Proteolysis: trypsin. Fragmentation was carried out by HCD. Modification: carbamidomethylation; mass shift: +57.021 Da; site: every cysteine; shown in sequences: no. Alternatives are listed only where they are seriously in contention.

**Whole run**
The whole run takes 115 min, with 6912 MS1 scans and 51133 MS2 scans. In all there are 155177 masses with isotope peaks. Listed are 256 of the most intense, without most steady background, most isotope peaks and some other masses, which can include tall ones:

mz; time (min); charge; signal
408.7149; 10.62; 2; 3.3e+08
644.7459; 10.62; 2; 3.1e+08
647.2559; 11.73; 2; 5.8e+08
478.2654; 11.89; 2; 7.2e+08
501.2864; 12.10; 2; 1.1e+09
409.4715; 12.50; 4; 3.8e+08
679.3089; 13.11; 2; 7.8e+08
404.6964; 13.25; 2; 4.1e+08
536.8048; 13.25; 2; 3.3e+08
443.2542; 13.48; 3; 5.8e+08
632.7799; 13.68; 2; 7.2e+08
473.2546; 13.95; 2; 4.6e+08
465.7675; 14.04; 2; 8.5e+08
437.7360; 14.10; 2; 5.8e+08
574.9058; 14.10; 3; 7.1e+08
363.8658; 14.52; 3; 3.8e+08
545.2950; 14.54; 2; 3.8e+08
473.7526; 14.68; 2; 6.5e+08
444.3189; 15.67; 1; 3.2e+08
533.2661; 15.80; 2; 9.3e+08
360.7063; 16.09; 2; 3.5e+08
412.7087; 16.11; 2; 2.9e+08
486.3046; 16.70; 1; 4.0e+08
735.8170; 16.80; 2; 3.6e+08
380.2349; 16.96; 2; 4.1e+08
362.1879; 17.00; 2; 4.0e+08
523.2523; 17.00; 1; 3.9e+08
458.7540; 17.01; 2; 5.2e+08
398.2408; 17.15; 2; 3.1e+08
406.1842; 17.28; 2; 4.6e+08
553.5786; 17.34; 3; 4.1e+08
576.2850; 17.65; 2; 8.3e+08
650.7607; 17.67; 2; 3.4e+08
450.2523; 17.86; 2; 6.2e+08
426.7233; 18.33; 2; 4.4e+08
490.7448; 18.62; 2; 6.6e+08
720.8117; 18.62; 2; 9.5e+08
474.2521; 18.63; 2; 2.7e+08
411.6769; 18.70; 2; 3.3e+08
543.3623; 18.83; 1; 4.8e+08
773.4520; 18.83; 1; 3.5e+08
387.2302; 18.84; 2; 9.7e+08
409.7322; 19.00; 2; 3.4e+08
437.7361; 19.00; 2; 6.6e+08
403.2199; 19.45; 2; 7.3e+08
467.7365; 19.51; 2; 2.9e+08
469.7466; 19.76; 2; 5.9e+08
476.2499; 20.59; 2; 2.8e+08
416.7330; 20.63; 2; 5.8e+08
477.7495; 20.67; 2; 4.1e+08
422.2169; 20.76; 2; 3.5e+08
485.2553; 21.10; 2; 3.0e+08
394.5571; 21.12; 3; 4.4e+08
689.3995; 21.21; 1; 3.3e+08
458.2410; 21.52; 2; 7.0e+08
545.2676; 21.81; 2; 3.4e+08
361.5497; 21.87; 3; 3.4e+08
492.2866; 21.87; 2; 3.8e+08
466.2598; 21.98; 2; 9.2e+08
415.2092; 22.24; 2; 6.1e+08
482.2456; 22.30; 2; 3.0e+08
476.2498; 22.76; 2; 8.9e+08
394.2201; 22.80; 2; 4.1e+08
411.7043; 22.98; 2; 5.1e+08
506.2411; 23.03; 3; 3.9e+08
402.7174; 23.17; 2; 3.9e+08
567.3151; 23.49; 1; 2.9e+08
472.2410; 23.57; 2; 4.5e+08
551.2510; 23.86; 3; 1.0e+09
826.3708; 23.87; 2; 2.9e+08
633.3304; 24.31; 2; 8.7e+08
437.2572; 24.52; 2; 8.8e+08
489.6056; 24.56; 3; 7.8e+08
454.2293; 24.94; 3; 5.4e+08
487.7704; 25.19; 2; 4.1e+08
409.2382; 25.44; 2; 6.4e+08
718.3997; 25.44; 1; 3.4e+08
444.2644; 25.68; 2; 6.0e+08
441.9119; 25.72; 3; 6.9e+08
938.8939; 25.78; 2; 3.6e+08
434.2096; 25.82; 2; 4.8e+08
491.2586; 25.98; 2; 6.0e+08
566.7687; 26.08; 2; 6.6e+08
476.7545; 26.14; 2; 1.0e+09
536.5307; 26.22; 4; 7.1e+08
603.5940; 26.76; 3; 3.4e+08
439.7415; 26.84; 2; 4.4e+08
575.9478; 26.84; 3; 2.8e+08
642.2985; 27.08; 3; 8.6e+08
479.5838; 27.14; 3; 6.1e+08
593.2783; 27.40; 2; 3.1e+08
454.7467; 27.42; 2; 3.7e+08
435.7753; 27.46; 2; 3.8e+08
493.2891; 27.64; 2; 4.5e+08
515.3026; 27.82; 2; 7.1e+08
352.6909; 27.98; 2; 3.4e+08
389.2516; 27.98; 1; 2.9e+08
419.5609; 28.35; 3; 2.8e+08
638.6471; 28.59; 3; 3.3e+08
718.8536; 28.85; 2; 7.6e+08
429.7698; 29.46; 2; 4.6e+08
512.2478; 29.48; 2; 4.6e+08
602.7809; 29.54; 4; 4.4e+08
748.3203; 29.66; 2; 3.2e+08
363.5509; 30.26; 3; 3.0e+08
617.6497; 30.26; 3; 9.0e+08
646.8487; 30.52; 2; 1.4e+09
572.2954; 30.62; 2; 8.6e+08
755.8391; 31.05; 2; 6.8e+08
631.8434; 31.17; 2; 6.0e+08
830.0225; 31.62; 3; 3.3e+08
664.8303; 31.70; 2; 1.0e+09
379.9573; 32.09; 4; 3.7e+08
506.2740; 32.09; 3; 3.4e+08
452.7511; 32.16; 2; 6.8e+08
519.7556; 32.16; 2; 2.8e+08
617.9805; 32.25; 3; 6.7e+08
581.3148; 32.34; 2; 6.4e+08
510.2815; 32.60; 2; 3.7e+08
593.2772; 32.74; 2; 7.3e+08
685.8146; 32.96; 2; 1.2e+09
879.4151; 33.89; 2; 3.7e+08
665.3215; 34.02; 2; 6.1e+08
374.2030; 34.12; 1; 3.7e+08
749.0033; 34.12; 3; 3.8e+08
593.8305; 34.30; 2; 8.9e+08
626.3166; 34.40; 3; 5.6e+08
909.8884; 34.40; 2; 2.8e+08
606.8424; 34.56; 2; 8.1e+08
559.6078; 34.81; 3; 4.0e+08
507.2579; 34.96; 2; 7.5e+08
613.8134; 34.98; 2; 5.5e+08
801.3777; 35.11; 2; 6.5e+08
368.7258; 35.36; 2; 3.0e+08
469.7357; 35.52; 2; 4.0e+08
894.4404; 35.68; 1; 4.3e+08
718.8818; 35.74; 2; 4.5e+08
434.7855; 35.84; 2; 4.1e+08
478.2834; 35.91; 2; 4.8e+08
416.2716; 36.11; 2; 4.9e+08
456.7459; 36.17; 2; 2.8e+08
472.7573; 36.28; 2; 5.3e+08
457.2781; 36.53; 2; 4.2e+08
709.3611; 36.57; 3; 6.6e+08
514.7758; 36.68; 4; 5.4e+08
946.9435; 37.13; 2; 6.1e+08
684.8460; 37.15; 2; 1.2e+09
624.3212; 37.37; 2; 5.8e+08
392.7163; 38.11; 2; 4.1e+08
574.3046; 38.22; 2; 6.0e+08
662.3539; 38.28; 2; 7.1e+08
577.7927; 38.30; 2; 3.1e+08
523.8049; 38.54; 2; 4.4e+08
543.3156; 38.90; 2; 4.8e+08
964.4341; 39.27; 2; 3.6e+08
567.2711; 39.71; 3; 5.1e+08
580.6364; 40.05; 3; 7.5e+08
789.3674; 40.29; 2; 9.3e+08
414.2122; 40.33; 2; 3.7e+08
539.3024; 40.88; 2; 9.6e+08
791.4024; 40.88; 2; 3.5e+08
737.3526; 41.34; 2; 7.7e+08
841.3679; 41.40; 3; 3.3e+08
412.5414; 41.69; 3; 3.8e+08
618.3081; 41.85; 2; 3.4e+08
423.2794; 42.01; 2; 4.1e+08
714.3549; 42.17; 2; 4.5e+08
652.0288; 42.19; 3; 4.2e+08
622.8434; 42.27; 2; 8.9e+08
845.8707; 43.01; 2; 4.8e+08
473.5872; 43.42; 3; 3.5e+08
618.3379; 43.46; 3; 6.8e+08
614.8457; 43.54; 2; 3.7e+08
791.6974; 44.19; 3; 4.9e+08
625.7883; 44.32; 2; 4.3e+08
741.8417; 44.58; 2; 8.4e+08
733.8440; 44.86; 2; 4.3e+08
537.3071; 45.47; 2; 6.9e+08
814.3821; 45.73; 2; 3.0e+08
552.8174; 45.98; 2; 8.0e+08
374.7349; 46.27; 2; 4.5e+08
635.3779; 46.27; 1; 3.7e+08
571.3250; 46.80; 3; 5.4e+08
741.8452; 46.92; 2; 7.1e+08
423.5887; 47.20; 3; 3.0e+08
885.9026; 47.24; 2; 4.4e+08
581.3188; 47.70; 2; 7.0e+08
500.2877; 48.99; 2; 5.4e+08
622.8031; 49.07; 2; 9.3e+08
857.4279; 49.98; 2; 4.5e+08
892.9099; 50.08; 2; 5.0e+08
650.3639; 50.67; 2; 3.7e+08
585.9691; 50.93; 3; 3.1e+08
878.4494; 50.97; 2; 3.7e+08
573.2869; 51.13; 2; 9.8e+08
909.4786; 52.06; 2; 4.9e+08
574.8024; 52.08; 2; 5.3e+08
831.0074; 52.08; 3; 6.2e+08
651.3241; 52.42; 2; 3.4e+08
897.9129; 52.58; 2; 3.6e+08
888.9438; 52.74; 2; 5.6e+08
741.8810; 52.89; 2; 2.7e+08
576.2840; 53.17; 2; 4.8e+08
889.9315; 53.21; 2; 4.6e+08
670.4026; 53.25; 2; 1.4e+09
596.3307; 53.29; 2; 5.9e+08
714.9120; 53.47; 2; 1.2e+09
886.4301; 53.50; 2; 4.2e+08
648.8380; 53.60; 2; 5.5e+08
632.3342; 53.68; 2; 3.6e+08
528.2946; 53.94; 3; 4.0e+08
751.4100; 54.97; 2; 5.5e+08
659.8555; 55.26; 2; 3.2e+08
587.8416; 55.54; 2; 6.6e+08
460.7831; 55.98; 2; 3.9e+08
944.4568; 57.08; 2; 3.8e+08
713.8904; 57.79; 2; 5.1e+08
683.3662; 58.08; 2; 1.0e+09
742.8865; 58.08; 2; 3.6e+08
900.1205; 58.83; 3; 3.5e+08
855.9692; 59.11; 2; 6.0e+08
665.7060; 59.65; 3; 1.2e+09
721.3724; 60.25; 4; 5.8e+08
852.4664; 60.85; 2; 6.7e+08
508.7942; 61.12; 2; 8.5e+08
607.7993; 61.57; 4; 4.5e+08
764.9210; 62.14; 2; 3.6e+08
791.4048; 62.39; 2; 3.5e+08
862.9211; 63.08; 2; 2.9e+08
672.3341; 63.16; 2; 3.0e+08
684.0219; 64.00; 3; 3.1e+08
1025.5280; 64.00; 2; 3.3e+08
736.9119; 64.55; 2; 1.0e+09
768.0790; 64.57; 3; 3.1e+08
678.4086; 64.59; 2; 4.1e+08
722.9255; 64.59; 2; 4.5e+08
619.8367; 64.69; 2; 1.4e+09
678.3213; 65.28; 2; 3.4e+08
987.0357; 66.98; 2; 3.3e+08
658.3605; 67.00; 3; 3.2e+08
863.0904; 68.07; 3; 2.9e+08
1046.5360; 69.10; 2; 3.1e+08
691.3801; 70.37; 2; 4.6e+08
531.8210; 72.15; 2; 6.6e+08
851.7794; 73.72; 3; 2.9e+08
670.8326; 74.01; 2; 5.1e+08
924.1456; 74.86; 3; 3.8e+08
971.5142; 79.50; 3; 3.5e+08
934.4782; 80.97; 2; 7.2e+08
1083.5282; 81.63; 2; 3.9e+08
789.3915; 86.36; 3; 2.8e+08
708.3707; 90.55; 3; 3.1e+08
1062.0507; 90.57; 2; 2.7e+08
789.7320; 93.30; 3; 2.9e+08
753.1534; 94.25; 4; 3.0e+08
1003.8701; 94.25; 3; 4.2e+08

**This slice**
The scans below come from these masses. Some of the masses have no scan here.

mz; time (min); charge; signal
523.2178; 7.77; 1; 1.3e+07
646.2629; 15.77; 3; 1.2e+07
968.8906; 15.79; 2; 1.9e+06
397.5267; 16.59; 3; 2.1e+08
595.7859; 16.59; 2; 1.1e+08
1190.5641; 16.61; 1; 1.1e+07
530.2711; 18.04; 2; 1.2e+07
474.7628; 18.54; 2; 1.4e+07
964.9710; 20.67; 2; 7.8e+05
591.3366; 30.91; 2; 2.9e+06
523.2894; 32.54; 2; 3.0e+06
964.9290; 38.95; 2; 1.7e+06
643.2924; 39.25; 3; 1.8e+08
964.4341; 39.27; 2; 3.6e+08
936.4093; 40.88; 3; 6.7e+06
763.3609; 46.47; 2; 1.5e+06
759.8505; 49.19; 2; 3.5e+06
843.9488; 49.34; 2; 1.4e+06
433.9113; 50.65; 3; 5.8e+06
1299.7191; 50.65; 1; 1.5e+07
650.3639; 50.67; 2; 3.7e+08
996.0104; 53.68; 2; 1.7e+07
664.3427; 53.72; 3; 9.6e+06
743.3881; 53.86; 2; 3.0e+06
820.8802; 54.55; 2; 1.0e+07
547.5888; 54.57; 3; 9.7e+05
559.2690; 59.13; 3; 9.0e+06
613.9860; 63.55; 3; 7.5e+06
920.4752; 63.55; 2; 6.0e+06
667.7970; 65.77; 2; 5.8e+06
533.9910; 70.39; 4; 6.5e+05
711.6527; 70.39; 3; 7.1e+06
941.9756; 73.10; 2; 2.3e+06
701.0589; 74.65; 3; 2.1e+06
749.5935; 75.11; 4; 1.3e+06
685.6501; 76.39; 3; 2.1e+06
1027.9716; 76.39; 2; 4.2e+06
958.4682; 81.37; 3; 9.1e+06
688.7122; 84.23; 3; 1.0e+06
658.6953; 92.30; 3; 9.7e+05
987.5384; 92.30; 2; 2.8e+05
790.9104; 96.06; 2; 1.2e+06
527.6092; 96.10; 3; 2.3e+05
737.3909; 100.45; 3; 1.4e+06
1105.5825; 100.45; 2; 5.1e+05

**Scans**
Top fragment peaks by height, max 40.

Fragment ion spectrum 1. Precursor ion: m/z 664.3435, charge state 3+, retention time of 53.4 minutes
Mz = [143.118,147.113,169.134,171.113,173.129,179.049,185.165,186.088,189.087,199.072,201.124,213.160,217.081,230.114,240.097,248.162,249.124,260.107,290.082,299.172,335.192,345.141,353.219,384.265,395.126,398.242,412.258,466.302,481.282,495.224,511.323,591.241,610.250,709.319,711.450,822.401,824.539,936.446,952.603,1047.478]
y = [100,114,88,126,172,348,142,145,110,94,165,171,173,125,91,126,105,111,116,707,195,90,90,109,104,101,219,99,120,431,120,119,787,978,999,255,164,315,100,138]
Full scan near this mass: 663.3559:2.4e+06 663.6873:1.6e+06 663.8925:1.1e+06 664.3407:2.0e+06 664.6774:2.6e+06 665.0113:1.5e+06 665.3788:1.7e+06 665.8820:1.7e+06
Annotation: 147.113 -> y1, 248.162 -> y2, 335.192 -> y3, 495.224 -> y4, 610.250 -> y5, 709.319 -> y6, 822.401 -> y7, 936.446 -> y8, 171.113 -> b2, 299.172 -> b3, 412.258 -> b4, 511.323 -> b5, 1047.478 -> y9-NH3, 143.118 -> a2, 173.129 -> SL-CO internal, 185.165 -> LV-CO internal, 186.088 -> GQ internal, 189.087 -> ST internal, 199.072 -> SE-H2O internal, 201.124 -> SL internal, 213.160 -> LV internal, 217.081 -> SE internal, 345.141 -> SEQ internal, 398.242 -> GQLV internal
Likeliest peptide: LGQLVSLSEQNLVDCSTK (0.99)

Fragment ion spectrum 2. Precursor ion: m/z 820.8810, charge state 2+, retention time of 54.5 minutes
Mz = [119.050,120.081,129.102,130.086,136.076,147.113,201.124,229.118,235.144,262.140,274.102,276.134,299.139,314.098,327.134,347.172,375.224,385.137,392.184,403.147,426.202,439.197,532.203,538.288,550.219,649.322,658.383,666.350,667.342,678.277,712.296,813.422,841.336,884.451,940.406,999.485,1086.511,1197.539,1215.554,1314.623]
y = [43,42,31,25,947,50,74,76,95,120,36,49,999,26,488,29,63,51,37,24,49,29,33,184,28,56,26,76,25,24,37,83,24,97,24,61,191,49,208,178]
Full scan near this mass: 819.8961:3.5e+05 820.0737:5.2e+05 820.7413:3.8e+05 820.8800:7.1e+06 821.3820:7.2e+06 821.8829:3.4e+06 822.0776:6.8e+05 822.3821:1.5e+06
Annotation: 147.113 -> y1, 262.140 -> y2, 375.224 -> y3, 538.288 -> y4, 666.350 -> y5, 813.422 -> y6, 884.451 -> y7, 999.485 -> y8, 1086.511 -> y9, 1215.554 -> y10, 1314.623 -> y11, 327.134 -> b2, 426.202 -> b3, 129.102 -> y1-H2O, 130.086 -> y1-NH3, 649.322 -> y5-NH3, 1197.539 -> y10-H2O, 299.139 -> a2, 201.124 -> VE-CO internal, 229.118 -> VE internal, 274.102 -> SDA internal, 276.134 -> FQ internal, 347.172 -> AFQ internal, 392.184 -> YVE internal, 403.147 -> ESDA internal, 439.197 -> FQY internal, 120.081 -> F immonium, 136.076 -> Y immonium
Likeliest peptide: YYVESDAFQYIDK (0.99)

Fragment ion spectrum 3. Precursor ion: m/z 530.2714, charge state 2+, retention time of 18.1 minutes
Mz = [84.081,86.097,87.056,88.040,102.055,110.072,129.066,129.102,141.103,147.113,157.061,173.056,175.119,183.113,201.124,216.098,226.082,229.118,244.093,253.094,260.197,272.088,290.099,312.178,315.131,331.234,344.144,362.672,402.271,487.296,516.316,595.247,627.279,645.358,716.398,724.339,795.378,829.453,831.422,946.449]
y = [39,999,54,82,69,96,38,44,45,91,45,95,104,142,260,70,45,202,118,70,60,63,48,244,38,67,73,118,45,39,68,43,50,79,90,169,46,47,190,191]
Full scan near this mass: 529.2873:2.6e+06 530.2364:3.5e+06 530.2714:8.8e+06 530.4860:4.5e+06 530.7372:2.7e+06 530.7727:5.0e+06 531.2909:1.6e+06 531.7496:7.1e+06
Annotation: 147.113 -> y1, 260.197 -> y2, 331.234 -> y3, 402.271 -> y4, 516.316 -> y5, 645.358 -> y6, 716.398 -> y7, 831.422 -> y8, 946.449 -> y9, 229.118 -> b2, 344.144 -> b3, 129.102 -> y1-H2O, 201.124 -> a2, 216.098 -> EN-CO internal, 226.082 -> EN-H2O internal, 244.093 -> EN internal, 315.131 -> AEN internal, 84.081 -> K-NH3 immonium, 86.097 -> L/I immonium, 87.056 -> N immonium, 88.040 -> D immonium, 102.055 -> E immonium
Likeliest peptide: LDDAENAALK (0.99)

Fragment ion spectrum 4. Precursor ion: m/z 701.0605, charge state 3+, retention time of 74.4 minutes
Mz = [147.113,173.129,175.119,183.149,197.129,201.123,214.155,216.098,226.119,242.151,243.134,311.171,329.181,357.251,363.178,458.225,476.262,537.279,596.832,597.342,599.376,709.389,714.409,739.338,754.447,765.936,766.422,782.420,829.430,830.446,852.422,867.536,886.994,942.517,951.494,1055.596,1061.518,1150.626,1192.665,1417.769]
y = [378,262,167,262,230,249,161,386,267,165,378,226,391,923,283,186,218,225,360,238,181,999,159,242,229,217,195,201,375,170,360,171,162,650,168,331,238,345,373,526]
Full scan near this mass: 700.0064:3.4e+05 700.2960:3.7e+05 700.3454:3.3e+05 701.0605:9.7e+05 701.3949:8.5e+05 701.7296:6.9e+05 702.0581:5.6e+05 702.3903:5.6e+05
Annotation: 147.113 -> y1, 357.251 -> y3, 599.376 -> y5, 714.409 -> y6, 829.430 -> y7, 942.517 -> y8, 1055.596 -> y9, 1192.665 -> y10, 596.832 -> y10^2, 1417.769 -> y12, 709.389 -> y12^2, 765.936 -> y13^2, 830.446 -> y14^2, 886.994 -> y15^2, 201.123 -> b2, 329.181 -> b3, 311.171 -> b3-H2O, 173.129 -> a2, 214.155 -> QL-CO internal, 216.098 -> SQ internal, 226.119 -> PQ internal, 242.151 -> QL internal, 243.134 -> LE internal, 363.178 -> PQH internal, 458.225 -> SQLE internal, 476.262 -> IPQH internal
Likeliest peptide: LSQLEIPQHILDDLEPIK (0.99)
Probable second peptide in the scan: RIEELILAGSAVISDGTFGR [z=3] - 175.119 -> y1, 537.279 -> y5, 739.338 -> y7, 754.447 -> b6, 852.422 -> y8, 951.494 -> y9

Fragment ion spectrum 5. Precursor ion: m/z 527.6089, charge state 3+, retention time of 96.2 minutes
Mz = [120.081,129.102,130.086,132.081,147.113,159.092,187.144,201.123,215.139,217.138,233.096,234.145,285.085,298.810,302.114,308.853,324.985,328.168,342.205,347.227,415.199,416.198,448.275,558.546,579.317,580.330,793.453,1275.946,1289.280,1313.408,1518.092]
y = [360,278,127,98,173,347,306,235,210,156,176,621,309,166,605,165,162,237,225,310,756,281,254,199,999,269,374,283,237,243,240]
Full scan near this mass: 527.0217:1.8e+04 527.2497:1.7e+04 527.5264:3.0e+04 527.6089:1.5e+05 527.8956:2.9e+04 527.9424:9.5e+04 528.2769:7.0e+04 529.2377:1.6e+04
Annotation: 147.113 -> y1, 234.145 -> y2, 347.227 -> y3, 448.275 -> y4, 579.317 -> y5, 793.453 -> y7, 302.114 -> b2, 415.199 -> b3, 129.102 -> y1-H2O, 130.086 -> y1-NH3, 187.144 -> TI-CO internal, 201.123 -> LS internal, 215.139 -> TI internal, 233.096 -> MT internal, 342.205 -> DLL internal, 159.092 -> W immonium
Likeliest peptide: WDLLMETIMTLSK (0.99)

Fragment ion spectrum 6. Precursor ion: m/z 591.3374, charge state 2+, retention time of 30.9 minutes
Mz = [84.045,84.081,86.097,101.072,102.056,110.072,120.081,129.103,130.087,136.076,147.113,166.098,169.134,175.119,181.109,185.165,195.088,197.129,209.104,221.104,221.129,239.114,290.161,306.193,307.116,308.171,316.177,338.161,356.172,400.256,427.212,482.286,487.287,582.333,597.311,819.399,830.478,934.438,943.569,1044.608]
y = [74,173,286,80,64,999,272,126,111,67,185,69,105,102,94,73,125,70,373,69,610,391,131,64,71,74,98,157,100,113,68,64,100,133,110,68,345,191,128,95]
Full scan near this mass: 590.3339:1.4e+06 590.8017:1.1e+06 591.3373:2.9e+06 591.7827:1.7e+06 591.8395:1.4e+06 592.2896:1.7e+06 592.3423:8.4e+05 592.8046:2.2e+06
Annotation: 147.113 -> y1, 400.256 -> y4, 487.287 -> y5, 830.478 -> y8, 943.569 -> y9, 1044.608 -> y10, 239.114 -> b2, 129.103 -> y1-H2O, 130.087 -> y1-NH3, 221.104 -> b2-H2O, 582.333 -> precursor-H2O^2, 169.134 -> PV-CO internal, 197.129 -> PV internal, 84.081 -> K-NH3 immonium, 86.097 -> L/I immonium, 110.072 -> H immonium, 120.081 -> F immonium
Likeliest peptide: HTIPVFSGPVK (0.99)

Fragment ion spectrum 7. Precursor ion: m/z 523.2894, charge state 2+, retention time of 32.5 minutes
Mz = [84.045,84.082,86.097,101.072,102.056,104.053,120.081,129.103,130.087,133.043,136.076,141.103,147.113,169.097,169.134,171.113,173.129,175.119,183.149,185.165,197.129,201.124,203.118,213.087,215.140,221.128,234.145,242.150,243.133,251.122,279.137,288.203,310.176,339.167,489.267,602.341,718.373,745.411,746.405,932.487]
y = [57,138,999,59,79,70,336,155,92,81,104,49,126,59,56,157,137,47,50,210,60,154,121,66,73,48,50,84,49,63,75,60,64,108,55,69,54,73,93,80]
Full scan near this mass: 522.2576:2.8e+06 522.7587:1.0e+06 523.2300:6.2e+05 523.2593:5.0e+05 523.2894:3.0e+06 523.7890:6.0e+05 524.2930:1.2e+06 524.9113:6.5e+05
Annotation: 147.113 -> y1, 489.267 -> y5, 932.487 -> y10, 171.113 -> b2, 242.150 -> b3, 129.103 -> y1-H2O, 130.087 -> y1-NH3, 84.045 -> E-H2O immonium, 84.082 -> K-NH3 immonium, 86.097 -> L/I immonium, 102.056 -> E immonium, 104.053 -> M immonium
Likeliest peptide: IGAAMLAAAEK (0.99)

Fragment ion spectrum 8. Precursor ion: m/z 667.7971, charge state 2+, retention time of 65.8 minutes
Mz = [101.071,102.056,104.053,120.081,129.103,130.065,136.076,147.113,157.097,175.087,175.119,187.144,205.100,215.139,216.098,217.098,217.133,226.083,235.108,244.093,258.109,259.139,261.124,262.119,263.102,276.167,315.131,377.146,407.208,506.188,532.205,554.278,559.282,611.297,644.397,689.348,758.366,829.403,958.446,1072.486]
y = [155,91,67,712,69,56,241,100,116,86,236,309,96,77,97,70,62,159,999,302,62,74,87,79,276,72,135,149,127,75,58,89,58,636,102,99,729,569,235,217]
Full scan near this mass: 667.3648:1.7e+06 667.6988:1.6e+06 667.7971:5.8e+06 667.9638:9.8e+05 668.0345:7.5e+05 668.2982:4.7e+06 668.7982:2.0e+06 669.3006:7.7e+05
Annotation: 175.119 -> y1, 276.167 -> y2, 407.208 -> y3, 554.278 -> y4, 611.297 -> y5, 758.366 -> y6, 829.403 -> y7, 958.446 -> y8, 1072.486 -> y9, 263.102 -> b2, 377.146 -> b3, 506.188 -> b4, 259.139 -> y2-NH3, 235.108 -> a2, 216.098 -> NE-CO internal, 226.083 -> NE-H2O internal, 244.093 -> NE internal, 262.119 -> FN internal, 315.131 -> NEA internal, 102.056 -> E immonium, 104.053 -> M immonium, 120.081 -> F immonium
Likeliest peptide: DFNEAFGFMTR (0.99)

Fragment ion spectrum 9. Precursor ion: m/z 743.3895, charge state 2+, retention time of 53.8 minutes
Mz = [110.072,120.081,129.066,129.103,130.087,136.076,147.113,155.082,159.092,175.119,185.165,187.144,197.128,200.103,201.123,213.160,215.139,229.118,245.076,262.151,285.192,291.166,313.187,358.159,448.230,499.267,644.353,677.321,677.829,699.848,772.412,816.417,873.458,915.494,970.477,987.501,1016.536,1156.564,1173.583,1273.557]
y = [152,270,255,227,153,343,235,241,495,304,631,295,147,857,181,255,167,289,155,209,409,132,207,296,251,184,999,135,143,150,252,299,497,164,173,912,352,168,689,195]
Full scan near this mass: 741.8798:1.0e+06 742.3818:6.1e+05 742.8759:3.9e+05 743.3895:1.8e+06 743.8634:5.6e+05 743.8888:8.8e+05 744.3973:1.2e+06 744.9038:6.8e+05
Annotation: 175.119 -> y1, 262.151 -> y2, 448.230 -> y3, 644.353 -> y5, 772.412 -> y6, 873.458 -> y7, 987.501 -> y8, 1173.583 -> y9, 129.066 -> b2, 200.103 -> b3, 313.187 -> b4, 499.267 -> b5, 970.477 -> y8-NH3, 1156.564 -> y9-NH3, 285.192 -> a4, 197.128 -> PV internal, 159.092 -> W immonium
Likeliest peptide: AGALWNTQPVWSR (0.90)

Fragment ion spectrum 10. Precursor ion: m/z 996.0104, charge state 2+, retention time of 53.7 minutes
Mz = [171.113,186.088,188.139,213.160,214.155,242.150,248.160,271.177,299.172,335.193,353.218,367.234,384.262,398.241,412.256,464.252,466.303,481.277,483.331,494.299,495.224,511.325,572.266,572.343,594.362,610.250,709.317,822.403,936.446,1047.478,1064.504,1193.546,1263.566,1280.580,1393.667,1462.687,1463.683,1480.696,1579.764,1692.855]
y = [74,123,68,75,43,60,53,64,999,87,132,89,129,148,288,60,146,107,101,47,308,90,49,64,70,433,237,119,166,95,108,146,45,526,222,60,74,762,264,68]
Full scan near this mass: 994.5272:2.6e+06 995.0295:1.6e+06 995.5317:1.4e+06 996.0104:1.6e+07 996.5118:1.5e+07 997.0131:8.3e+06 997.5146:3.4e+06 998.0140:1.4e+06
The same neutral mass as scan 1, at another charge and at about the same time. Recurring here: scan 1's b5, y2, y3, y4, y5, y6, y7 and y8.
Annotation: 248.160 -> y2, 335.193 -> y3, 495.224 -> y4, 610.250 -> y5, 709.317 -> y6, 822.403 -> y7, 936.446 -> y8, 1064.504 -> y9, 1193.546 -> y10, 1280.580 -> y11, 1393.667 -> y12, 1480.696 -> y13, 1579.764 -> y14, 1692.855 -> y15, 171.113 -> b2, 299.172 -> b3, 412.256 -> b4, 511.325 -> b5, 1047.478 -> y9-NH3, 1462.687 -> y13-H2O, 494.299 -> b5-NH3, 271.177 -> a3, 384.262 -> a4, 483.331 -> a5, 186.088 -> GQ internal, 213.160 -> LV internal, 214.155 -> QL-CO internal, 242.150 -> QL internal, 398.241 -> GQLV internal, 1463.683 -> y13-H2O 13C
Likeliest peptide: LGQLVSLSEQNLVDCSTK (0.99)

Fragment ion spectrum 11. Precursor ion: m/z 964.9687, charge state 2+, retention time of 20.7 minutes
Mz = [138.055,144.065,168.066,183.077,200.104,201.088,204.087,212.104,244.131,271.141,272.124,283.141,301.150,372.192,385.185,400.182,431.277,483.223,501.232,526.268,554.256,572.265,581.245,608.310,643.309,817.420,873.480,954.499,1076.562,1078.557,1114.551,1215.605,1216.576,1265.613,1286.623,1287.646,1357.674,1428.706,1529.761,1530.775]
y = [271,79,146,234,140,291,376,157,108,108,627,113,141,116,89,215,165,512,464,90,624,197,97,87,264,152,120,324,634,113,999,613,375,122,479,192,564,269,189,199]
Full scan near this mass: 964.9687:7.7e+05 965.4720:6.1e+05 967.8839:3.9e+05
Annotation: 431.277 -> y3, 817.420 -> y6, 1114.551 -> y9, 1215.605 -> y10, 608.310 -> y10^2, 1286.623 -> y11, 1357.674 -> y12, 1428.706 -> y13, 1529.761 -> y14, 201.088 -> b2, 272.124 -> b3, 400.182 -> b4, 501.232 -> b5, 572.265 -> b6, 643.309 -> b7, 183.077 -> b2-H2O, 483.223 -> b5-H2O, 554.256 -> b6-H2O, 244.131 -> a3, 372.192 -> a4, 200.104 -> AQ internal, 271.141 -> AAQ internal, 283.141 -> AQT-H2O internal, 301.150 -> AQT internal, 1530.775 -> y14 13C
Likeliest peptide: [Acetyl]-SAAQTAAATPAEQEEQRK (0.99)

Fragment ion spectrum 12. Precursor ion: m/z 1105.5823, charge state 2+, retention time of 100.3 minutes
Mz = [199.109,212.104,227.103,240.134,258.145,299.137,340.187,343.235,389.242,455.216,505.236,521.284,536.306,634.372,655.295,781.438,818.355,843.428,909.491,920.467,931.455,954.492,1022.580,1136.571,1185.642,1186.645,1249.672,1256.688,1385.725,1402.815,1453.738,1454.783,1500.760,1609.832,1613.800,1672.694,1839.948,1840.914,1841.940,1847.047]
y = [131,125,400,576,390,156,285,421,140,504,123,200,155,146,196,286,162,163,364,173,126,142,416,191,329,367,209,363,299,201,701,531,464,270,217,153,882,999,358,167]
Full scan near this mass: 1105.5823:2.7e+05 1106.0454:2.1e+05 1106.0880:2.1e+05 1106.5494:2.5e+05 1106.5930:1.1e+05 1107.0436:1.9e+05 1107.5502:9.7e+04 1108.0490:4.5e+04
Annotation: 521.284 -> y5, 634.372 -> y6, 781.438 -> y7, 909.491 -> y8, 1022.580 -> y9, 1185.642 -> y10, 1256.688 -> y11, 1385.725 -> y12, 1500.760 -> y13, 1613.800 -> y14, 1839.948 -> y16, 920.467 -> y16^2, 258.145 -> b3, 954.492 -> b9, 240.134 -> b3-H2O, 199.109 -> PE-CO internal, 227.103 -> PE internal, 340.187 -> LPE internal, 455.216 -> PELD internal, 655.295 -> PELDEA internal, 1186.645 -> y10 13C
Likeliest peptide: LSGLPELDEAYIQFLAGAFR (0.99)

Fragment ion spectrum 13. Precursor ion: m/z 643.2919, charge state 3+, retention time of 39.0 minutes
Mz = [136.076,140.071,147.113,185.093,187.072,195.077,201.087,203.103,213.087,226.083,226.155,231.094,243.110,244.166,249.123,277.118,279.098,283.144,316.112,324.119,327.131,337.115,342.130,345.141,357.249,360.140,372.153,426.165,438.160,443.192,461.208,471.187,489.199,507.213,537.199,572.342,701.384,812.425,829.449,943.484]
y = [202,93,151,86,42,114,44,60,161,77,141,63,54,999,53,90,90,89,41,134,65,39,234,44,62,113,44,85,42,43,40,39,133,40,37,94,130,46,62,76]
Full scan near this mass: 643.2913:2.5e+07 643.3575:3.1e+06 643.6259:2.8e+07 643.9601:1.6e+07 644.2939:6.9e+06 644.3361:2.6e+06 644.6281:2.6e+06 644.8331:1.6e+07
Annotation: 147.113 -> y1, 244.166 -> y2, 357.249 -> y3, 572.342 -> y5, 701.384 -> y6, 829.449 -> y7, 943.484 -> y8, 231.094 -> b2, 360.140 -> b3, 507.213 -> b4, 226.155 -> y2-H2O, 812.425 -> y7-NH3, 213.087 -> b2-H2O, 342.130 -> b3-H2O, 489.199 -> b4-H2O, 203.103 -> a2, 187.072 -> DA internal, 201.087 -> AE internal, 243.110 -> NQ internal, 249.123 -> EF-CO internal, 277.118 -> EF internal, 279.098 -> YD internal, 316.112 -> DAE internal, 327.131 -> ENT-H2O internal, 345.141 -> ENT internal, 372.153 -> ENQ internal, 426.165 -> FYD internal, 443.192 -> AENQ internal, 136.076 -> Y immonium
Likeliest peptide: ETEFYDAENQENTIPK (0.99)

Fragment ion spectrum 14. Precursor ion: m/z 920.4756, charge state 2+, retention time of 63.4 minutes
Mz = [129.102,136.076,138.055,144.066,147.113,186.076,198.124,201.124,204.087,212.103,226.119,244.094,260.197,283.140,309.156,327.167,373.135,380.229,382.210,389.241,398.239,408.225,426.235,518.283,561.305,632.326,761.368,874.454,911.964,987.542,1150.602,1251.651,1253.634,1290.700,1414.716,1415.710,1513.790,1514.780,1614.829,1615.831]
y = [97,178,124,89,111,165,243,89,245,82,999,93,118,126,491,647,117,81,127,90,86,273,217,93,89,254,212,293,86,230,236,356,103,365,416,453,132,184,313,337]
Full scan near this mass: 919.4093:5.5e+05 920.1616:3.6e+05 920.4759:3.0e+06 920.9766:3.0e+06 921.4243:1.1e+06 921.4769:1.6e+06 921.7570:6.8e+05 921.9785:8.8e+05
Annotation: 147.113 -> y1, 260.197 -> y2, 389.241 -> y3, 518.283 -> y4, 632.326 -> y5, 761.368 -> y6, 874.454 -> y7, 987.542 -> y8, 1150.602 -> y9, 1251.651 -> y10, 1414.716 -> y11, 1513.790 -> y12, 1614.829 -> y13, 226.119 -> b2, 327.167 -> b3, 426.235 -> b4, 129.102 -> y1-H2O, 309.156 -> b3-H2O, 408.225 -> b4-H2O, 198.124 -> a2, 398.239 -> a4, 911.964 -> precursor-NH3^2, 201.124 -> TV internal, 244.094 -> EN internal, 373.135 -> ENE internal, 136.076 -> Y immonium, 1415.710 -> y11 13C, 1615.831 -> y13 13C
Likeliest peptide: PQTVYTYILENEELK (0.99)

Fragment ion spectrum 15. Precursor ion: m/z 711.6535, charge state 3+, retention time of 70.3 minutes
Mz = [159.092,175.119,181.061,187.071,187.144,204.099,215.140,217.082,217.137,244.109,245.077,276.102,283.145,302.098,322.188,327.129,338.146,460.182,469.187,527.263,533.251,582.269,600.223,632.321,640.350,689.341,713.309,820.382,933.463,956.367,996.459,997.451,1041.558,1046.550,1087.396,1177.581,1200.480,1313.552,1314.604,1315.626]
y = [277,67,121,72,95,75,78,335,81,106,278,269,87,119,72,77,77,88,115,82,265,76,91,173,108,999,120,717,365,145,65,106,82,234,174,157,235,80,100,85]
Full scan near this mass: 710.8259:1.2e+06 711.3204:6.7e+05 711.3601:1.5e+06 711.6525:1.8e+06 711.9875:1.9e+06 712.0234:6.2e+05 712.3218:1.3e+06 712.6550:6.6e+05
Annotation: 276.102 -> y2, 533.251 -> y4, 632.321 -> y5, 689.341 -> y6, 820.382 -> y7, 933.463 -> y8, 1046.550 -> y9, 1177.581 -> y10, 245.077 -> b2, 302.098 -> b3, 956.367 -> b8, 1087.396 -> b9, 1200.480 -> b10, 1313.552 -> b11, 217.082 -> a2, 187.071 -> EG internal, 244.109 -> GW internal, 338.146 -> AEH internal, 469.187 -> MAEH internal, 159.092 -> W immonium
Likeliest peptide: DEGWMAEHMLIMGVTRPC (0.99)

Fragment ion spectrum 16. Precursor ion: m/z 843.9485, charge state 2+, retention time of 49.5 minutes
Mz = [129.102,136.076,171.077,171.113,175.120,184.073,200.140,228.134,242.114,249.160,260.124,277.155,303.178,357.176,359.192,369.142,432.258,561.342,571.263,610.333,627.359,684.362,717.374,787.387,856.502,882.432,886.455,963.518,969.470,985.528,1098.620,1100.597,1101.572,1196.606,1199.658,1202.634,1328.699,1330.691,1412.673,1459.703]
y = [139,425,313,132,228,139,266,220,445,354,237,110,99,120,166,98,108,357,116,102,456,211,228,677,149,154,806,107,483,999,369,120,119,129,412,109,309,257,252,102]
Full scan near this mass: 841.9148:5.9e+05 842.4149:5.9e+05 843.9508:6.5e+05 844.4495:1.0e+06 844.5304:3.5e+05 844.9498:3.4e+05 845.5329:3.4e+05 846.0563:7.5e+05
Annotation: 175.120 -> y1, 303.178 -> y2, 627.359 -> y5, 787.387 -> y6, 886.455 -> y7, 985.528 -> y8, 1098.620 -> y9, 1199.658 -> y10, 1328.699 -> y11, 260.124 -> b3, 359.192 -> b4, 610.333 -> y5-NH3, 171.077 -> b2-H2O, 242.114 -> b3-H2O, 684.362 -> b7-H2O, 171.113 -> AV internal, 200.140 -> LN-CO internal, 228.134 -> LN internal
Likeliest peptide: STAVETLVVCPLNQR (0.99)

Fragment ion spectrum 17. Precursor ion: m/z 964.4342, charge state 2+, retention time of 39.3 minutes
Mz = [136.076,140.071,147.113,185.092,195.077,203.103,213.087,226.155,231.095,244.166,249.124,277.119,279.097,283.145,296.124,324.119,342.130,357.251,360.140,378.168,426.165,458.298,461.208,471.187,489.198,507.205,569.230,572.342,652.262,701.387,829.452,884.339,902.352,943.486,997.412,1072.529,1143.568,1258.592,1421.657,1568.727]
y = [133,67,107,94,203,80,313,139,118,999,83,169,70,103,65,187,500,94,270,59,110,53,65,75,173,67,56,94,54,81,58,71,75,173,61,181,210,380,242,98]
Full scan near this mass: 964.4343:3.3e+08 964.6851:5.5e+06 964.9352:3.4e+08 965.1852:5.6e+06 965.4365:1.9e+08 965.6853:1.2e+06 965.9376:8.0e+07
Same neutral mass as scan 13, at another charge and at about the same time. Shared peaks include scan 13's b3, b4, y1, y2, y3, y5, y6 and y8.
Annotation: 147.113 -> y1, 244.166 -> y2, 357.251 -> y3, 458.298 -> y4, 572.342 -> y5, 701.387 -> y6, 943.486 -> y8, 1072.529 -> y9, 1143.568 -> y10, 1258.592 -> y11, 1421.657 -> y12, 1568.727 -> y13, 231.095 -> b2, 360.140 -> b3, 507.205 -> b4, 226.155 -> y2-H2O, 213.087 -> b2-H2O, 342.130 -> b3-H2O, 489.198 -> b4-H2O, 652.262 -> b5-H2O, 203.103 -> a2, 249.124 -> EF-CO internal, 277.119 -> EF internal, 279.097 -> YD internal, 378.168 -> TEF internal, 426.165 -> FYD internal, 136.076 -> Y immonium
Likeliest peptide: ETEFYDAENQENTIPK (0.99)

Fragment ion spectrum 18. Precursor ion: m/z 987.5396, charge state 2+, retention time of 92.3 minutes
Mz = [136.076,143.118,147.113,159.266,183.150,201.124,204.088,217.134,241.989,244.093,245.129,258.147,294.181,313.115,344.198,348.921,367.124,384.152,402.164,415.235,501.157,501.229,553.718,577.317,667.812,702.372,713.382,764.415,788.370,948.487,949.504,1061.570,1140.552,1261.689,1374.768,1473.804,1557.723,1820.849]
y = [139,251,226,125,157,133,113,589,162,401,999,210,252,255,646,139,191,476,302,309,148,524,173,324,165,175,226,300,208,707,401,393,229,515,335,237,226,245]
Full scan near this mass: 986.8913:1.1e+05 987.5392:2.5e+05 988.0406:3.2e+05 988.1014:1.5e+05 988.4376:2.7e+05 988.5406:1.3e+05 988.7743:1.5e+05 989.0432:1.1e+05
Annotation: 147.113 -> y1, 294.181 -> y2, 948.487 -> y9, 1061.570 -> y10, 1261.689 -> y12, 1374.768 -> y13, 244.093 -> b2, 402.164 -> b4, 501.229 -> b5, 713.382 -> b7, 313.115 -> b3-H2O, 384.152 -> b4-H2O, 258.147 -> SAV internal
Likeliest peptide: DQSAVVLSLLGQLGNNAFK (0.99)

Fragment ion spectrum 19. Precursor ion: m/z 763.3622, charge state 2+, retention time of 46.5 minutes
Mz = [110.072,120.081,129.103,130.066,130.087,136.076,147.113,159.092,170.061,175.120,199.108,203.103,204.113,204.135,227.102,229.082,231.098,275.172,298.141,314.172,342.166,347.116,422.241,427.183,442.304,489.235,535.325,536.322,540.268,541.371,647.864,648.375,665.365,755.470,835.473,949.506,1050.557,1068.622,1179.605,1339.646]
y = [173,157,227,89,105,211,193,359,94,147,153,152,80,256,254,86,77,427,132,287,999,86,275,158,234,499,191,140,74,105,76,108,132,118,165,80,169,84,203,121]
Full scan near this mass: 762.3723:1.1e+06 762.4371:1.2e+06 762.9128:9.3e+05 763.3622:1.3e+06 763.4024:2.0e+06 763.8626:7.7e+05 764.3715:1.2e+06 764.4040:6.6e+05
Annotation: 175.120 -> y1, 536.322 -> y4, 665.365 -> y5, 835.473 -> y7, 949.506 -> y8, 1050.557 -> y9, 1179.605 -> y10, 1339.646 -> y11, 347.116 -> b2, 136.076 -> Y immonium, 159.092 -> W immonium
Likeliest peptide: WCETNGIEYVVR (0.99)

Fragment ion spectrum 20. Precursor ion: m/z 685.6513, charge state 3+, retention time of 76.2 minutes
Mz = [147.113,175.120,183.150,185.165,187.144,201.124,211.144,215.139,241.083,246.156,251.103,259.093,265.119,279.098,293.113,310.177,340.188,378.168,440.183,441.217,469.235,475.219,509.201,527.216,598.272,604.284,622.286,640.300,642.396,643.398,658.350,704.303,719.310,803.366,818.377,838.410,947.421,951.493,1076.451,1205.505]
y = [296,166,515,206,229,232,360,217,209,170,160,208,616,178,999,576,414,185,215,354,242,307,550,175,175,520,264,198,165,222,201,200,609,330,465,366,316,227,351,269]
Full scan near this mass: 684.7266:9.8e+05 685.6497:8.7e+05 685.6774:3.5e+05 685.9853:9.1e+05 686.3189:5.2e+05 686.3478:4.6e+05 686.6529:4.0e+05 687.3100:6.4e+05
Annotation: 147.113 -> y1, 310.177 -> y2, 441.217 -> y3, 604.284 -> y4, 719.310 -> y5, 818.377 -> y6, 947.421 -> y7, 1205.505 -> y9, 293.113 -> b2, 440.183 -> b3, 527.216 -> b4, 640.300 -> b5, 509.201 -> b4-H2O, 622.286 -> b5-H2O, 265.119 -> a2, 183.150 -> IP-CO internal, 201.124 -> SI internal, 211.144 -> IP internal, 241.083 -> EE-H2O internal, 251.103 -> DY-CO internal, 259.093 -> EE internal, 279.098 -> DY internal, 340.188 -> PLE internal, 378.168 -> VDY internal, 598.272 -> PLEEE internal
Likeliest peptide: YEFSIPLEEEVDYMYK (0.99)

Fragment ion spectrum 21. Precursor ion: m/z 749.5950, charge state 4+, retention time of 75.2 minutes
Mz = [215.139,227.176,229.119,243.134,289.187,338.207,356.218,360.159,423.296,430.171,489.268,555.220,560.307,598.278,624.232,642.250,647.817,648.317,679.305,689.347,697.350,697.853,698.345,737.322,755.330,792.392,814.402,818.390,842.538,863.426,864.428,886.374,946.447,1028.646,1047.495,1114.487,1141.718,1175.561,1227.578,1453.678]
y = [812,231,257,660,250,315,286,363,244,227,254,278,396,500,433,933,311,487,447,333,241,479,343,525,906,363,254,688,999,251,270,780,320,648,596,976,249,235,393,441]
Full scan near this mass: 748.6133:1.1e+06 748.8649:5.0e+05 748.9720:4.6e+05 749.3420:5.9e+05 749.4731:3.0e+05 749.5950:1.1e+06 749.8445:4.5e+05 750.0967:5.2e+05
Annotation: 289.187 -> y3, 489.268 -> y5, 560.307 -> y6, 689.347 -> y7, 818.390 -> y8, 946.447 -> y9, 1047.495 -> y10, 1175.561 -> y11, 555.220 -> b5, 642.250 -> b6, 755.330 -> b7, 886.374 -> b8, 1114.487 -> b10, 1227.578 -> b11, 624.232 -> b6-H2O, 737.322 -> b7-H2O, 229.119 -> LD internal, 360.159 -> MLD internal, 430.171 -> WQD internal
Likeliest peptide: HSTDNSLMLDIWQDYQTQEEAAEAAK selected as M+1 (0.99)

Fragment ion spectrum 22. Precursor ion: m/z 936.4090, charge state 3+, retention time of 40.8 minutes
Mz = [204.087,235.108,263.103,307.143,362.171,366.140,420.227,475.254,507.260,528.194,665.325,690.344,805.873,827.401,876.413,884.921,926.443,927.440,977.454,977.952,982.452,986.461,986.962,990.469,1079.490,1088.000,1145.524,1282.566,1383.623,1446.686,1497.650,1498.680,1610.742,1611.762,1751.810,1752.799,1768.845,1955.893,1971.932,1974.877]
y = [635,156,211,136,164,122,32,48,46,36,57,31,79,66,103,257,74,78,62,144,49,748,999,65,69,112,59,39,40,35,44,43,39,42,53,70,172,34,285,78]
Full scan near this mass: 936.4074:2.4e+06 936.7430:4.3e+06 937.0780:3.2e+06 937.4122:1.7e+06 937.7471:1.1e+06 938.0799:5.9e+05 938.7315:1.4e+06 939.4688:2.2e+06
Annotation: 307.143 -> y2, 420.227 -> y3, 507.260 -> y4, 665.325 -> y6, 1079.490 -> y9, 263.103 -> b2, 362.171 -> b3, 475.254 -> b4, 690.344 -> b6, 827.401 -> b7, 990.469 -> b8, 235.108 -> a2, 204.087 -> HexNAc oxonium, 366.140 -> HexHexNAc oxonium, 528.194 -> Hex2HexNAc oxonium, 884.921 -> Y0^2, 986.461 -> Y1^2, 1088.000 -> Y2^2, 1768.845 -> Y0, 1971.932 -> Y1, 986.962 -> Y1^2 13C
Likeliest peptide: DFVLNTHYNGTSLCK carrying about 1038 Da of N-glycan of unsettled composition (0.90)

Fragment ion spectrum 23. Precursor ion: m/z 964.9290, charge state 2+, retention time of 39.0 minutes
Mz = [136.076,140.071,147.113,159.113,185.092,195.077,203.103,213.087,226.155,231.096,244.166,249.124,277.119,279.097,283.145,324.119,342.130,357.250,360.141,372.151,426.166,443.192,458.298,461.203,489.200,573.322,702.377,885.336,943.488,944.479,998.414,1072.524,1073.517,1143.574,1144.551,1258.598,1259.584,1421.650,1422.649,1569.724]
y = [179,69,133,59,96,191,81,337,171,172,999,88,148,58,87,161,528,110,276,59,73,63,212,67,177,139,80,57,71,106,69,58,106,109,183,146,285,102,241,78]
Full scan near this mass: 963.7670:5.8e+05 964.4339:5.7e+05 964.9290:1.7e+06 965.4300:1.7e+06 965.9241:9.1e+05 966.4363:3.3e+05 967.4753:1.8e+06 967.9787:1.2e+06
Against scan 13, this peptide measures about 0.99 Da heavier. Shared peaks include that scan's b2, b3, y1, y2 and y3. Moved by the same mass: that scan's y5 to 573.322, y6 to 702.377, y8 to 944.479.
Annotation: 147.113 -> y1, 244.166 -> y2, 357.250 -> y3, 458.298 -> y4, 573.322 -> y5, 702.377 -> y6, 944.479 -> y8, 1073.517 -> y9, 1144.551 -> y10, 1259.584 -> y11, 1422.649 -> y12, 1569.724 -> y13, 231.096 -> b2, 360.141 -> b3, 226.155 -> y2-H2O, 213.087 -> b2-H2O, 342.130 -> b3-H2O, 489.200 -> b4-H2O, 203.103 -> a2, 249.124 -> EF-CO internal, 277.119 -> EF internal, 279.097 -> YD internal, 372.151 -> ENQ internal, 426.166 -> FYD internal, 443.192 -> AENQ internal, 136.076 -> Y immonium
Likeliest peptide: ETEFYDAENQEN[Deamidated]TIPK (0.99)

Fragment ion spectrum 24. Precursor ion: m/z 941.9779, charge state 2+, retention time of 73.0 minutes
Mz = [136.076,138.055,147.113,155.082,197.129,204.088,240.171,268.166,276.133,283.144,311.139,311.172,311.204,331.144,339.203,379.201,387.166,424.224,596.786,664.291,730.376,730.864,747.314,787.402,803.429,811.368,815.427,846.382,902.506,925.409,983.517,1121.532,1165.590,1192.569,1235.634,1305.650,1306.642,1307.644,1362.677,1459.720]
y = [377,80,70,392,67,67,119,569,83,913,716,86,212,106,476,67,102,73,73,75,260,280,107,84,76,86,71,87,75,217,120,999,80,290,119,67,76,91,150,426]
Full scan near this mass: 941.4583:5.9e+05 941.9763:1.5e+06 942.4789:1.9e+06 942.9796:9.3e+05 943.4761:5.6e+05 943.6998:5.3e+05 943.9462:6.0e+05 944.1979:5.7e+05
Annotation: 147.113 -> y1, 664.291 -> y5, 811.368 -> y6, 925.409 -> y7, 1121.532 -> y9, 1192.569 -> y10, 596.786 -> y10^2, 1305.650 -> y11, 1362.677 -> y12, 1459.720 -> y13, 730.376 -> y13^2, 311.139 -> b2, 424.224 -> b3, 283.144 -> a2, 155.082 -> PG internal, 197.129 -> PV internal, 268.166 -> LPG internal, 311.172 -> PVN internal, 339.203 -> PGLA internal, 747.314 -> PVNFCE internal, 136.076 -> Y immonium, 1306.642 -> y11 13C, 1307.644 -> y11 13C2
Likeliest peptide: FYLPGLAPVNFCEVEK (0.99)

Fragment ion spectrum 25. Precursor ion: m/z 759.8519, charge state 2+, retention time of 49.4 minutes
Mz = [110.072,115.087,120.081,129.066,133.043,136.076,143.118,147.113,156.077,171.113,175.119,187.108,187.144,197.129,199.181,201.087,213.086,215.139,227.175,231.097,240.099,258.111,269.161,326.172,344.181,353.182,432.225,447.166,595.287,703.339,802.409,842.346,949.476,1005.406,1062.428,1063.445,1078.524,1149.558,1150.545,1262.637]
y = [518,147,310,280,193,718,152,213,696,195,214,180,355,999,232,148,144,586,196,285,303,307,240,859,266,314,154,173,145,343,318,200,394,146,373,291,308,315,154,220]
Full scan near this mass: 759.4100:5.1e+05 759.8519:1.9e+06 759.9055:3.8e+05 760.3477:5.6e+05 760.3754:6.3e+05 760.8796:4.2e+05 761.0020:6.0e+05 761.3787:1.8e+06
Annotation: 156.077 -> y1, 269.161 -> y2, 432.225 -> y3, 595.287 -> y4, 842.346 -> y6, 1005.406 -> y7, 1062.428 -> y8, 215.139 -> b2, 344.181 -> b3, 197.129 -> b2-H2O, 326.172 -> b3-H2O, 187.144 -> a2, 143.118 -> IG-CO internal, 171.113 -> IG internal, 213.086 -> TE-H2O internal, 231.097 -> TE internal, 110.072 -> H immonium, 133.043 -> C(cam) immonium, 136.076 -> Y immonium
Likeliest peptide: ITEIGYSCYYIH (0.99)

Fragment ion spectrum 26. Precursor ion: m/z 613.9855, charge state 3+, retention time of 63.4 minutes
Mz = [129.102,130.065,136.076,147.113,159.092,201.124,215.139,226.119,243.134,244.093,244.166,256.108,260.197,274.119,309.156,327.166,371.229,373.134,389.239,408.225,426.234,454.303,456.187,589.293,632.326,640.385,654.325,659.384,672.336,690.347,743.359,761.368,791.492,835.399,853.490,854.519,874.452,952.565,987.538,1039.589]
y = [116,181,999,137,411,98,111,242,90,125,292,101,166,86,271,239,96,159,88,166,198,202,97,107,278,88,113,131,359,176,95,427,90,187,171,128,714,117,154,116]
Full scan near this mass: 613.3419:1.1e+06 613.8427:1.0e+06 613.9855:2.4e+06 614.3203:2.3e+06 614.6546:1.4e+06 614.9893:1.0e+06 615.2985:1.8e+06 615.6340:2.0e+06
The same neutral mass as scan 14, at another charge and at about the same time. Shared peaks include that scan's b4, y1, y2, y3, y5, y6, y7 and y8.
Annotation: 147.113 -> y1, 260.197 -> y2, 389.239 -> y3, 632.326 -> y5, 761.368 -> y6, 874.452 -> y7, 987.538 -> y8, 226.119 -> b2, 327.166 -> b3, 426.234 -> b4, 589.293 -> b5, 690.347 -> b6, 129.102 -> y1-H2O, 371.229 -> y3-H2O, 743.359 -> y6-H2O, 309.156 -> b3-H2O, 408.225 -> b4-H2O, 672.336 -> b6-H2O, 835.399 -> b7-H2O, 201.124 -> TV internal, 215.139 -> LE-CO internal, 243.134 -> LE internal, 244.093 -> EN internal, 373.134 -> ENE internal, 136.076 -> Y immonium
Likeliest peptide: PQTVYTYILENEELK (0.99)

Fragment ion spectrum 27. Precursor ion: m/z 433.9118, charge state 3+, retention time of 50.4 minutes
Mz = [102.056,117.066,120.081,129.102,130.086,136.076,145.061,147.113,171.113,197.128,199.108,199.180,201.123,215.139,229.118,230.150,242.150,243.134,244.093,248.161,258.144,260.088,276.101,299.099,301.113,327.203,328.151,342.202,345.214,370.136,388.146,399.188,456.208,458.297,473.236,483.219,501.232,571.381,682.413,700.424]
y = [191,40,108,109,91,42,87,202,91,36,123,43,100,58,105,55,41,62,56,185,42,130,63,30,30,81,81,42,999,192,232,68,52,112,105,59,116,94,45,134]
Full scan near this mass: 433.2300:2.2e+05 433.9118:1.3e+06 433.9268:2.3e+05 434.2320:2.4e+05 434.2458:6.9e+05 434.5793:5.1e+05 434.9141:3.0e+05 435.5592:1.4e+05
Annotation: 147.113 -> y1, 248.161 -> y2, 345.214 -> y3, 458.297 -> y4, 571.381 -> y5, 700.424 -> y6, 145.061 -> b2, 260.088 -> b3, 388.146 -> b5, 501.232 -> b6, 129.102 -> y1-H2O, 130.086 -> y1-NH3, 230.150 -> y2-H2O, 327.203 -> y3-H2O, 682.413 -> y6-H2O, 342.202 -> y6-NH3^2, 370.136 -> b5-H2O, 483.219 -> b6-H2O, 117.066 -> a2, 473.236 -> a6, 171.113 -> GI internal, 199.108 -> PT internal, 201.123 -> VE-CO internal, 215.139 -> EL-CO internal, 229.118 -> VE internal, 242.150 -> AGI internal, 243.134 -> EL internal, 244.093 -> GDA internal, 301.113 -> GDAG internal, 102.056 -> E immonium
Likeliest peptide: SGDAGIVELIPTK (0.99)

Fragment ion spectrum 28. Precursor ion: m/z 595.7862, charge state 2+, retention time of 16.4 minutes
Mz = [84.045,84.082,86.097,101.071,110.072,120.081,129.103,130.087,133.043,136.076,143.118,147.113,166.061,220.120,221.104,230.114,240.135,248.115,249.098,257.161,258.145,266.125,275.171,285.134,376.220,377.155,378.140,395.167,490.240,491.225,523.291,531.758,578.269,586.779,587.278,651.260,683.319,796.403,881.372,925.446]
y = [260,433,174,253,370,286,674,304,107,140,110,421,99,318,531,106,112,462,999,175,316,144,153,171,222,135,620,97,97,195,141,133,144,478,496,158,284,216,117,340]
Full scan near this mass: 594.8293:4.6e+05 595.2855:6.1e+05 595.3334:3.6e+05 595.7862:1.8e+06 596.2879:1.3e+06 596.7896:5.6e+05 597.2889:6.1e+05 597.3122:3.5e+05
Annotation: 147.113 -> y1, 275.171 -> y2, 376.220 -> y3, 523.291 -> y4, 683.319 -> y5, 796.403 -> y6, 925.446 -> y7, 531.758 -> y8^2, 266.125 -> b2, 395.167 -> b3, 129.103 -> y1-H2O, 130.087 -> y1-NH3, 257.161 -> y2-H2O, 258.145 -> y2-NH3, 248.115 -> b2-H2O, 249.098 -> b2-NH3, 377.155 -> b3-H2O, 378.140 -> b3-NH3, 490.240 -> b4-H2O, 491.225 -> b4-NH3, 651.260 -> b5-NH3, 101.071 -> a1, 586.779 -> precursor-H2O^2, 587.278 -> precursor-NH3^2, 230.114 -> TQ internal, 84.045 -> E-H2O immonium, 84.082 -> K-NH3 immonium, 86.097 -> L/I immonium, 110.072 -> H immonium, 120.081 -> F immonium, 133.043 -> C(cam) immonium
Likeliest peptide: QHEICFTQK (0.99)

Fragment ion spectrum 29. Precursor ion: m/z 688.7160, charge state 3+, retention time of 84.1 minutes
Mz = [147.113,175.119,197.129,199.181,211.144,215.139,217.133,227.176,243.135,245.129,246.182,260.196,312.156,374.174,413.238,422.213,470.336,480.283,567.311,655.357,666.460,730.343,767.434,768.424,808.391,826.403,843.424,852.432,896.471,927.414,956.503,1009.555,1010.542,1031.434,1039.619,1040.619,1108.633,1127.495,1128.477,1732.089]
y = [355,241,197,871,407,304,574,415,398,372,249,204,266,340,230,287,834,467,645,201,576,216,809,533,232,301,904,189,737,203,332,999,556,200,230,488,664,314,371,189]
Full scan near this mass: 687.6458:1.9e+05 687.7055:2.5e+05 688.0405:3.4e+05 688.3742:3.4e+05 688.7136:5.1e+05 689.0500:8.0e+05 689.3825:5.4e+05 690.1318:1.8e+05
Annotation: 147.113 -> y1, 246.182 -> y2, 197.129 -> y3^2, 480.283 -> y4, 567.311 -> y5, 767.434 -> y7, 896.471 -> y8, 1009.555 -> y9, 1108.633 -> y10, 227.176 -> b2, 413.238 -> b4, 843.424 -> b8, 956.503 -> b9, 826.403 -> b8-NH3, 199.181 -> a2, 215.139 -> LE-CO internal, 243.135 -> LE internal
Likeliest peptide: LLGESTNQIVLESISSFVK (0.99)

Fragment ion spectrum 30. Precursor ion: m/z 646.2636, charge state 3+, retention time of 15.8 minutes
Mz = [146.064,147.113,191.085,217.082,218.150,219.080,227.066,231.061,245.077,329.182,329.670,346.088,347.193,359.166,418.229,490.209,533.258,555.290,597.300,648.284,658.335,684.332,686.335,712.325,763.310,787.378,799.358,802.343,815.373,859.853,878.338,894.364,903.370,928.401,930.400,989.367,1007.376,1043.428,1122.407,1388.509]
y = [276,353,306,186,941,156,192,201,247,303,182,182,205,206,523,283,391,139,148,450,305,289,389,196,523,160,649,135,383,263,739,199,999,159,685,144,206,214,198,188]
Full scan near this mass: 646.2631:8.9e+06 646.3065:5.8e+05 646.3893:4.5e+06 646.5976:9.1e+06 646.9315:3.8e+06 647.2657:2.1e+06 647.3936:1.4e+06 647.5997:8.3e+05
Annotation: 147.113 -> y1, 218.150 -> y2, 347.193 -> y3, 418.229 -> y4, 533.258 -> y5, 648.284 -> y6, 763.310 -> y7, 878.338 -> y8, 1007.376 -> y9, 1122.407 -> y10, 802.343 -> y14^2, 859.853 -> y15^2, 903.370 -> y16^2, 219.080 -> b2, 490.209 -> b4, 686.335 -> b6, 815.373 -> b7, 930.400 -> b8, 329.182 -> y3-H2O, 989.367 -> y9-H2O, 894.364 -> y16-H2O^2, 191.085 -> a2, 658.335 -> a6, 787.378 -> a7, 217.082 -> ED-CO internal, 227.066 -> ED-H2O internal, 231.061 -> DD internal, 245.077 -> ED internal, 346.088 -> DDD internal, 359.166 -> SDR internal
Likeliest peptide: MSDRPVEDEDDDDAEAK (0.99)

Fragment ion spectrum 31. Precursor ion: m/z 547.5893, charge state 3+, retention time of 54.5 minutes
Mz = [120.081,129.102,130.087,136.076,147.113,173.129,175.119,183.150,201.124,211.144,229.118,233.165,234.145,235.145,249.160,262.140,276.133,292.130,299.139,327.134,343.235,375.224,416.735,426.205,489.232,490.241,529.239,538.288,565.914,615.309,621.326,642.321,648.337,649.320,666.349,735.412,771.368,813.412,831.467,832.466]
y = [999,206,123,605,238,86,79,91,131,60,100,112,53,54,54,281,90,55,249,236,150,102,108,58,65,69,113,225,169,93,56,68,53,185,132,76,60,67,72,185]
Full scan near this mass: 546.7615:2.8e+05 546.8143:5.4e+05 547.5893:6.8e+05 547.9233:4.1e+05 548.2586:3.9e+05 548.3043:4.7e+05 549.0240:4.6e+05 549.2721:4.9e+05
Same neutral mass as scan 2, at another charge and at about the same time. Shared peaks include that scan's b2, b3, y1, y2, y3, y4, y5 and y6.
Annotation: 147.113 -> y1, 262.140 -> y2, 375.224 -> y3, 538.288 -> y4, 666.349 -> y5, 813.412 -> y6, 327.134 -> b2, 426.205 -> b3, 129.102 -> y1-H2O, 130.087 -> y1-NH3, 648.337 -> y5-H2O, 649.320 -> y5-NH3, 299.139 -> a2, 201.124 -> VE-CO internal, 229.118 -> VE internal, 276.133 -> FQ internal, 292.130 -> QY internal, 120.081 -> F immonium, 136.076 -> Y immonium
Likeliest peptide: YYVESDAFQYIDK (0.99)

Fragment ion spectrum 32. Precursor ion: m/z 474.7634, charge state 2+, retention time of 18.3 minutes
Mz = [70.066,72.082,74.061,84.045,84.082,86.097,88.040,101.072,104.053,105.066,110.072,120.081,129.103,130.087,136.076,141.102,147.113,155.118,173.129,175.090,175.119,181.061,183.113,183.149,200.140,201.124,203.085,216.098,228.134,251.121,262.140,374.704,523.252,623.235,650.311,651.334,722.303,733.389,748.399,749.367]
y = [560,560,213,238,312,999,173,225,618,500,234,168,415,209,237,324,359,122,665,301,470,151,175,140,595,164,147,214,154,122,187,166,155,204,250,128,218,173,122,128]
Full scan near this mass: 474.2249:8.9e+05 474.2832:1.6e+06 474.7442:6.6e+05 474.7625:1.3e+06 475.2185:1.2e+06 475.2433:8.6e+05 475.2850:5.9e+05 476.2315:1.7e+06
Annotation: 147.113 -> y1, 203.085 -> b2, 129.103 -> y1-H2O, 130.087 -> y1-NH3, 201.124 -> y4-NH3^2, 175.090 -> a2, 72.082 -> V immonium, 74.061 -> T immonium, 84.045 -> Q-NH3 immonium, 84.082 -> K-NH3 immonium, 86.097 -> L/I immonium, 101.072 -> Q immonium, 104.053 -> M immonium
Likeliest peptide: MATQVALSK (0.55); else TVPYNNLK (0.10)

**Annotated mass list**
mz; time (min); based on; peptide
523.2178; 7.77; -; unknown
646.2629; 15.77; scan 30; MSDRPVEDEDDDDAEAK
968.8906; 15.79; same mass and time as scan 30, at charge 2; MSDRPVEDEDDDDAEAK
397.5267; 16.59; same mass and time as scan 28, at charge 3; QHEICFTQK
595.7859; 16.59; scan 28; QHEICFTQK
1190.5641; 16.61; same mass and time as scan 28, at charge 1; QHEICFTQK
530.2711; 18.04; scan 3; LDDAENAALK
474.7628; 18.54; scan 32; MATQVALSK (uncertain)
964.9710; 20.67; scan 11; [Acetyl]-SAAQTAAATPAEQEEQRK
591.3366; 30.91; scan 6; HTIPVFSGPVK
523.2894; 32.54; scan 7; IGAAMLAAAEK
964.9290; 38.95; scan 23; ETEFYDAENQEN[Deamidated]TIPK
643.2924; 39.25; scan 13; ETEFYDAENQENTIPK
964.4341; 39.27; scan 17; ETEFYDAENQENTIPK
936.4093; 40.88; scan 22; DFVLNTHYNGTSLCK carrying about 1038 Da of N-glycan of unsettled composition
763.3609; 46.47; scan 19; WCETNGIEYVVR
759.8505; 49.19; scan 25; ITEIGYSCYYIH
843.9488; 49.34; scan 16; STAVETLVVCPLNQR
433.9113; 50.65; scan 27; SGDAGIVELIPTK
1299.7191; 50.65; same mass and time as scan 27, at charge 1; SGDAGIVELIPTK
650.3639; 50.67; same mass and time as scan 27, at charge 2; SGDAGIVELIPTK
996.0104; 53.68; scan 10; LGQLVSLSEQNLVDCSTK
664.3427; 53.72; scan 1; LGQLVSLSEQNLVDCSTK
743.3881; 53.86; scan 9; AGALWNTQPVWSR
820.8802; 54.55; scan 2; YYVESDAFQYIDK
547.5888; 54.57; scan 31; YYVESDAFQYIDK
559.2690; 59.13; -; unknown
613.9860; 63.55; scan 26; PQTVYTYILENEELK
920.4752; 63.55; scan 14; PQTVYTYILENEELK
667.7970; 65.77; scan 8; DFNEAFGFMTR
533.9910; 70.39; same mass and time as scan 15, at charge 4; DEGWMAEHMLIMGVTRPC
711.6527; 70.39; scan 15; DEGWMAEHMLIMGVTRPC
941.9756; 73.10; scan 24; FYLPGLAPVNFCEVEK
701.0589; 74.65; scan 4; LSQLEIPQHILDDLEPIK
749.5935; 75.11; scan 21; HSTDNSLMLDIWQDYQTQEEAAEAAK selected as M+1
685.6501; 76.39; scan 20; YEFSIPLEEEVDYMYK
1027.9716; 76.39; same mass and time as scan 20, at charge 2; YEFSIPLEEEVDYMYK
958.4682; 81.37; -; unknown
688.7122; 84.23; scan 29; LLGESTNQIVLESISSFVK
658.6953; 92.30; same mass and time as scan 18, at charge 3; DQSAVVLSLLGQLGNNAFK
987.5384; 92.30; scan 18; DQSAVVLSLLGQLGNNAFK
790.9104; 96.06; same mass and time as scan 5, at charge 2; WDLLMETIMTLSK
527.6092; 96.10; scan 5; WDLLMETIMTLSK
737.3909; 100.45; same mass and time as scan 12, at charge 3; LSGLPELDEAYIQFLAGAFR
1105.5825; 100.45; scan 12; LSGLPELDEAYIQFLAGAFR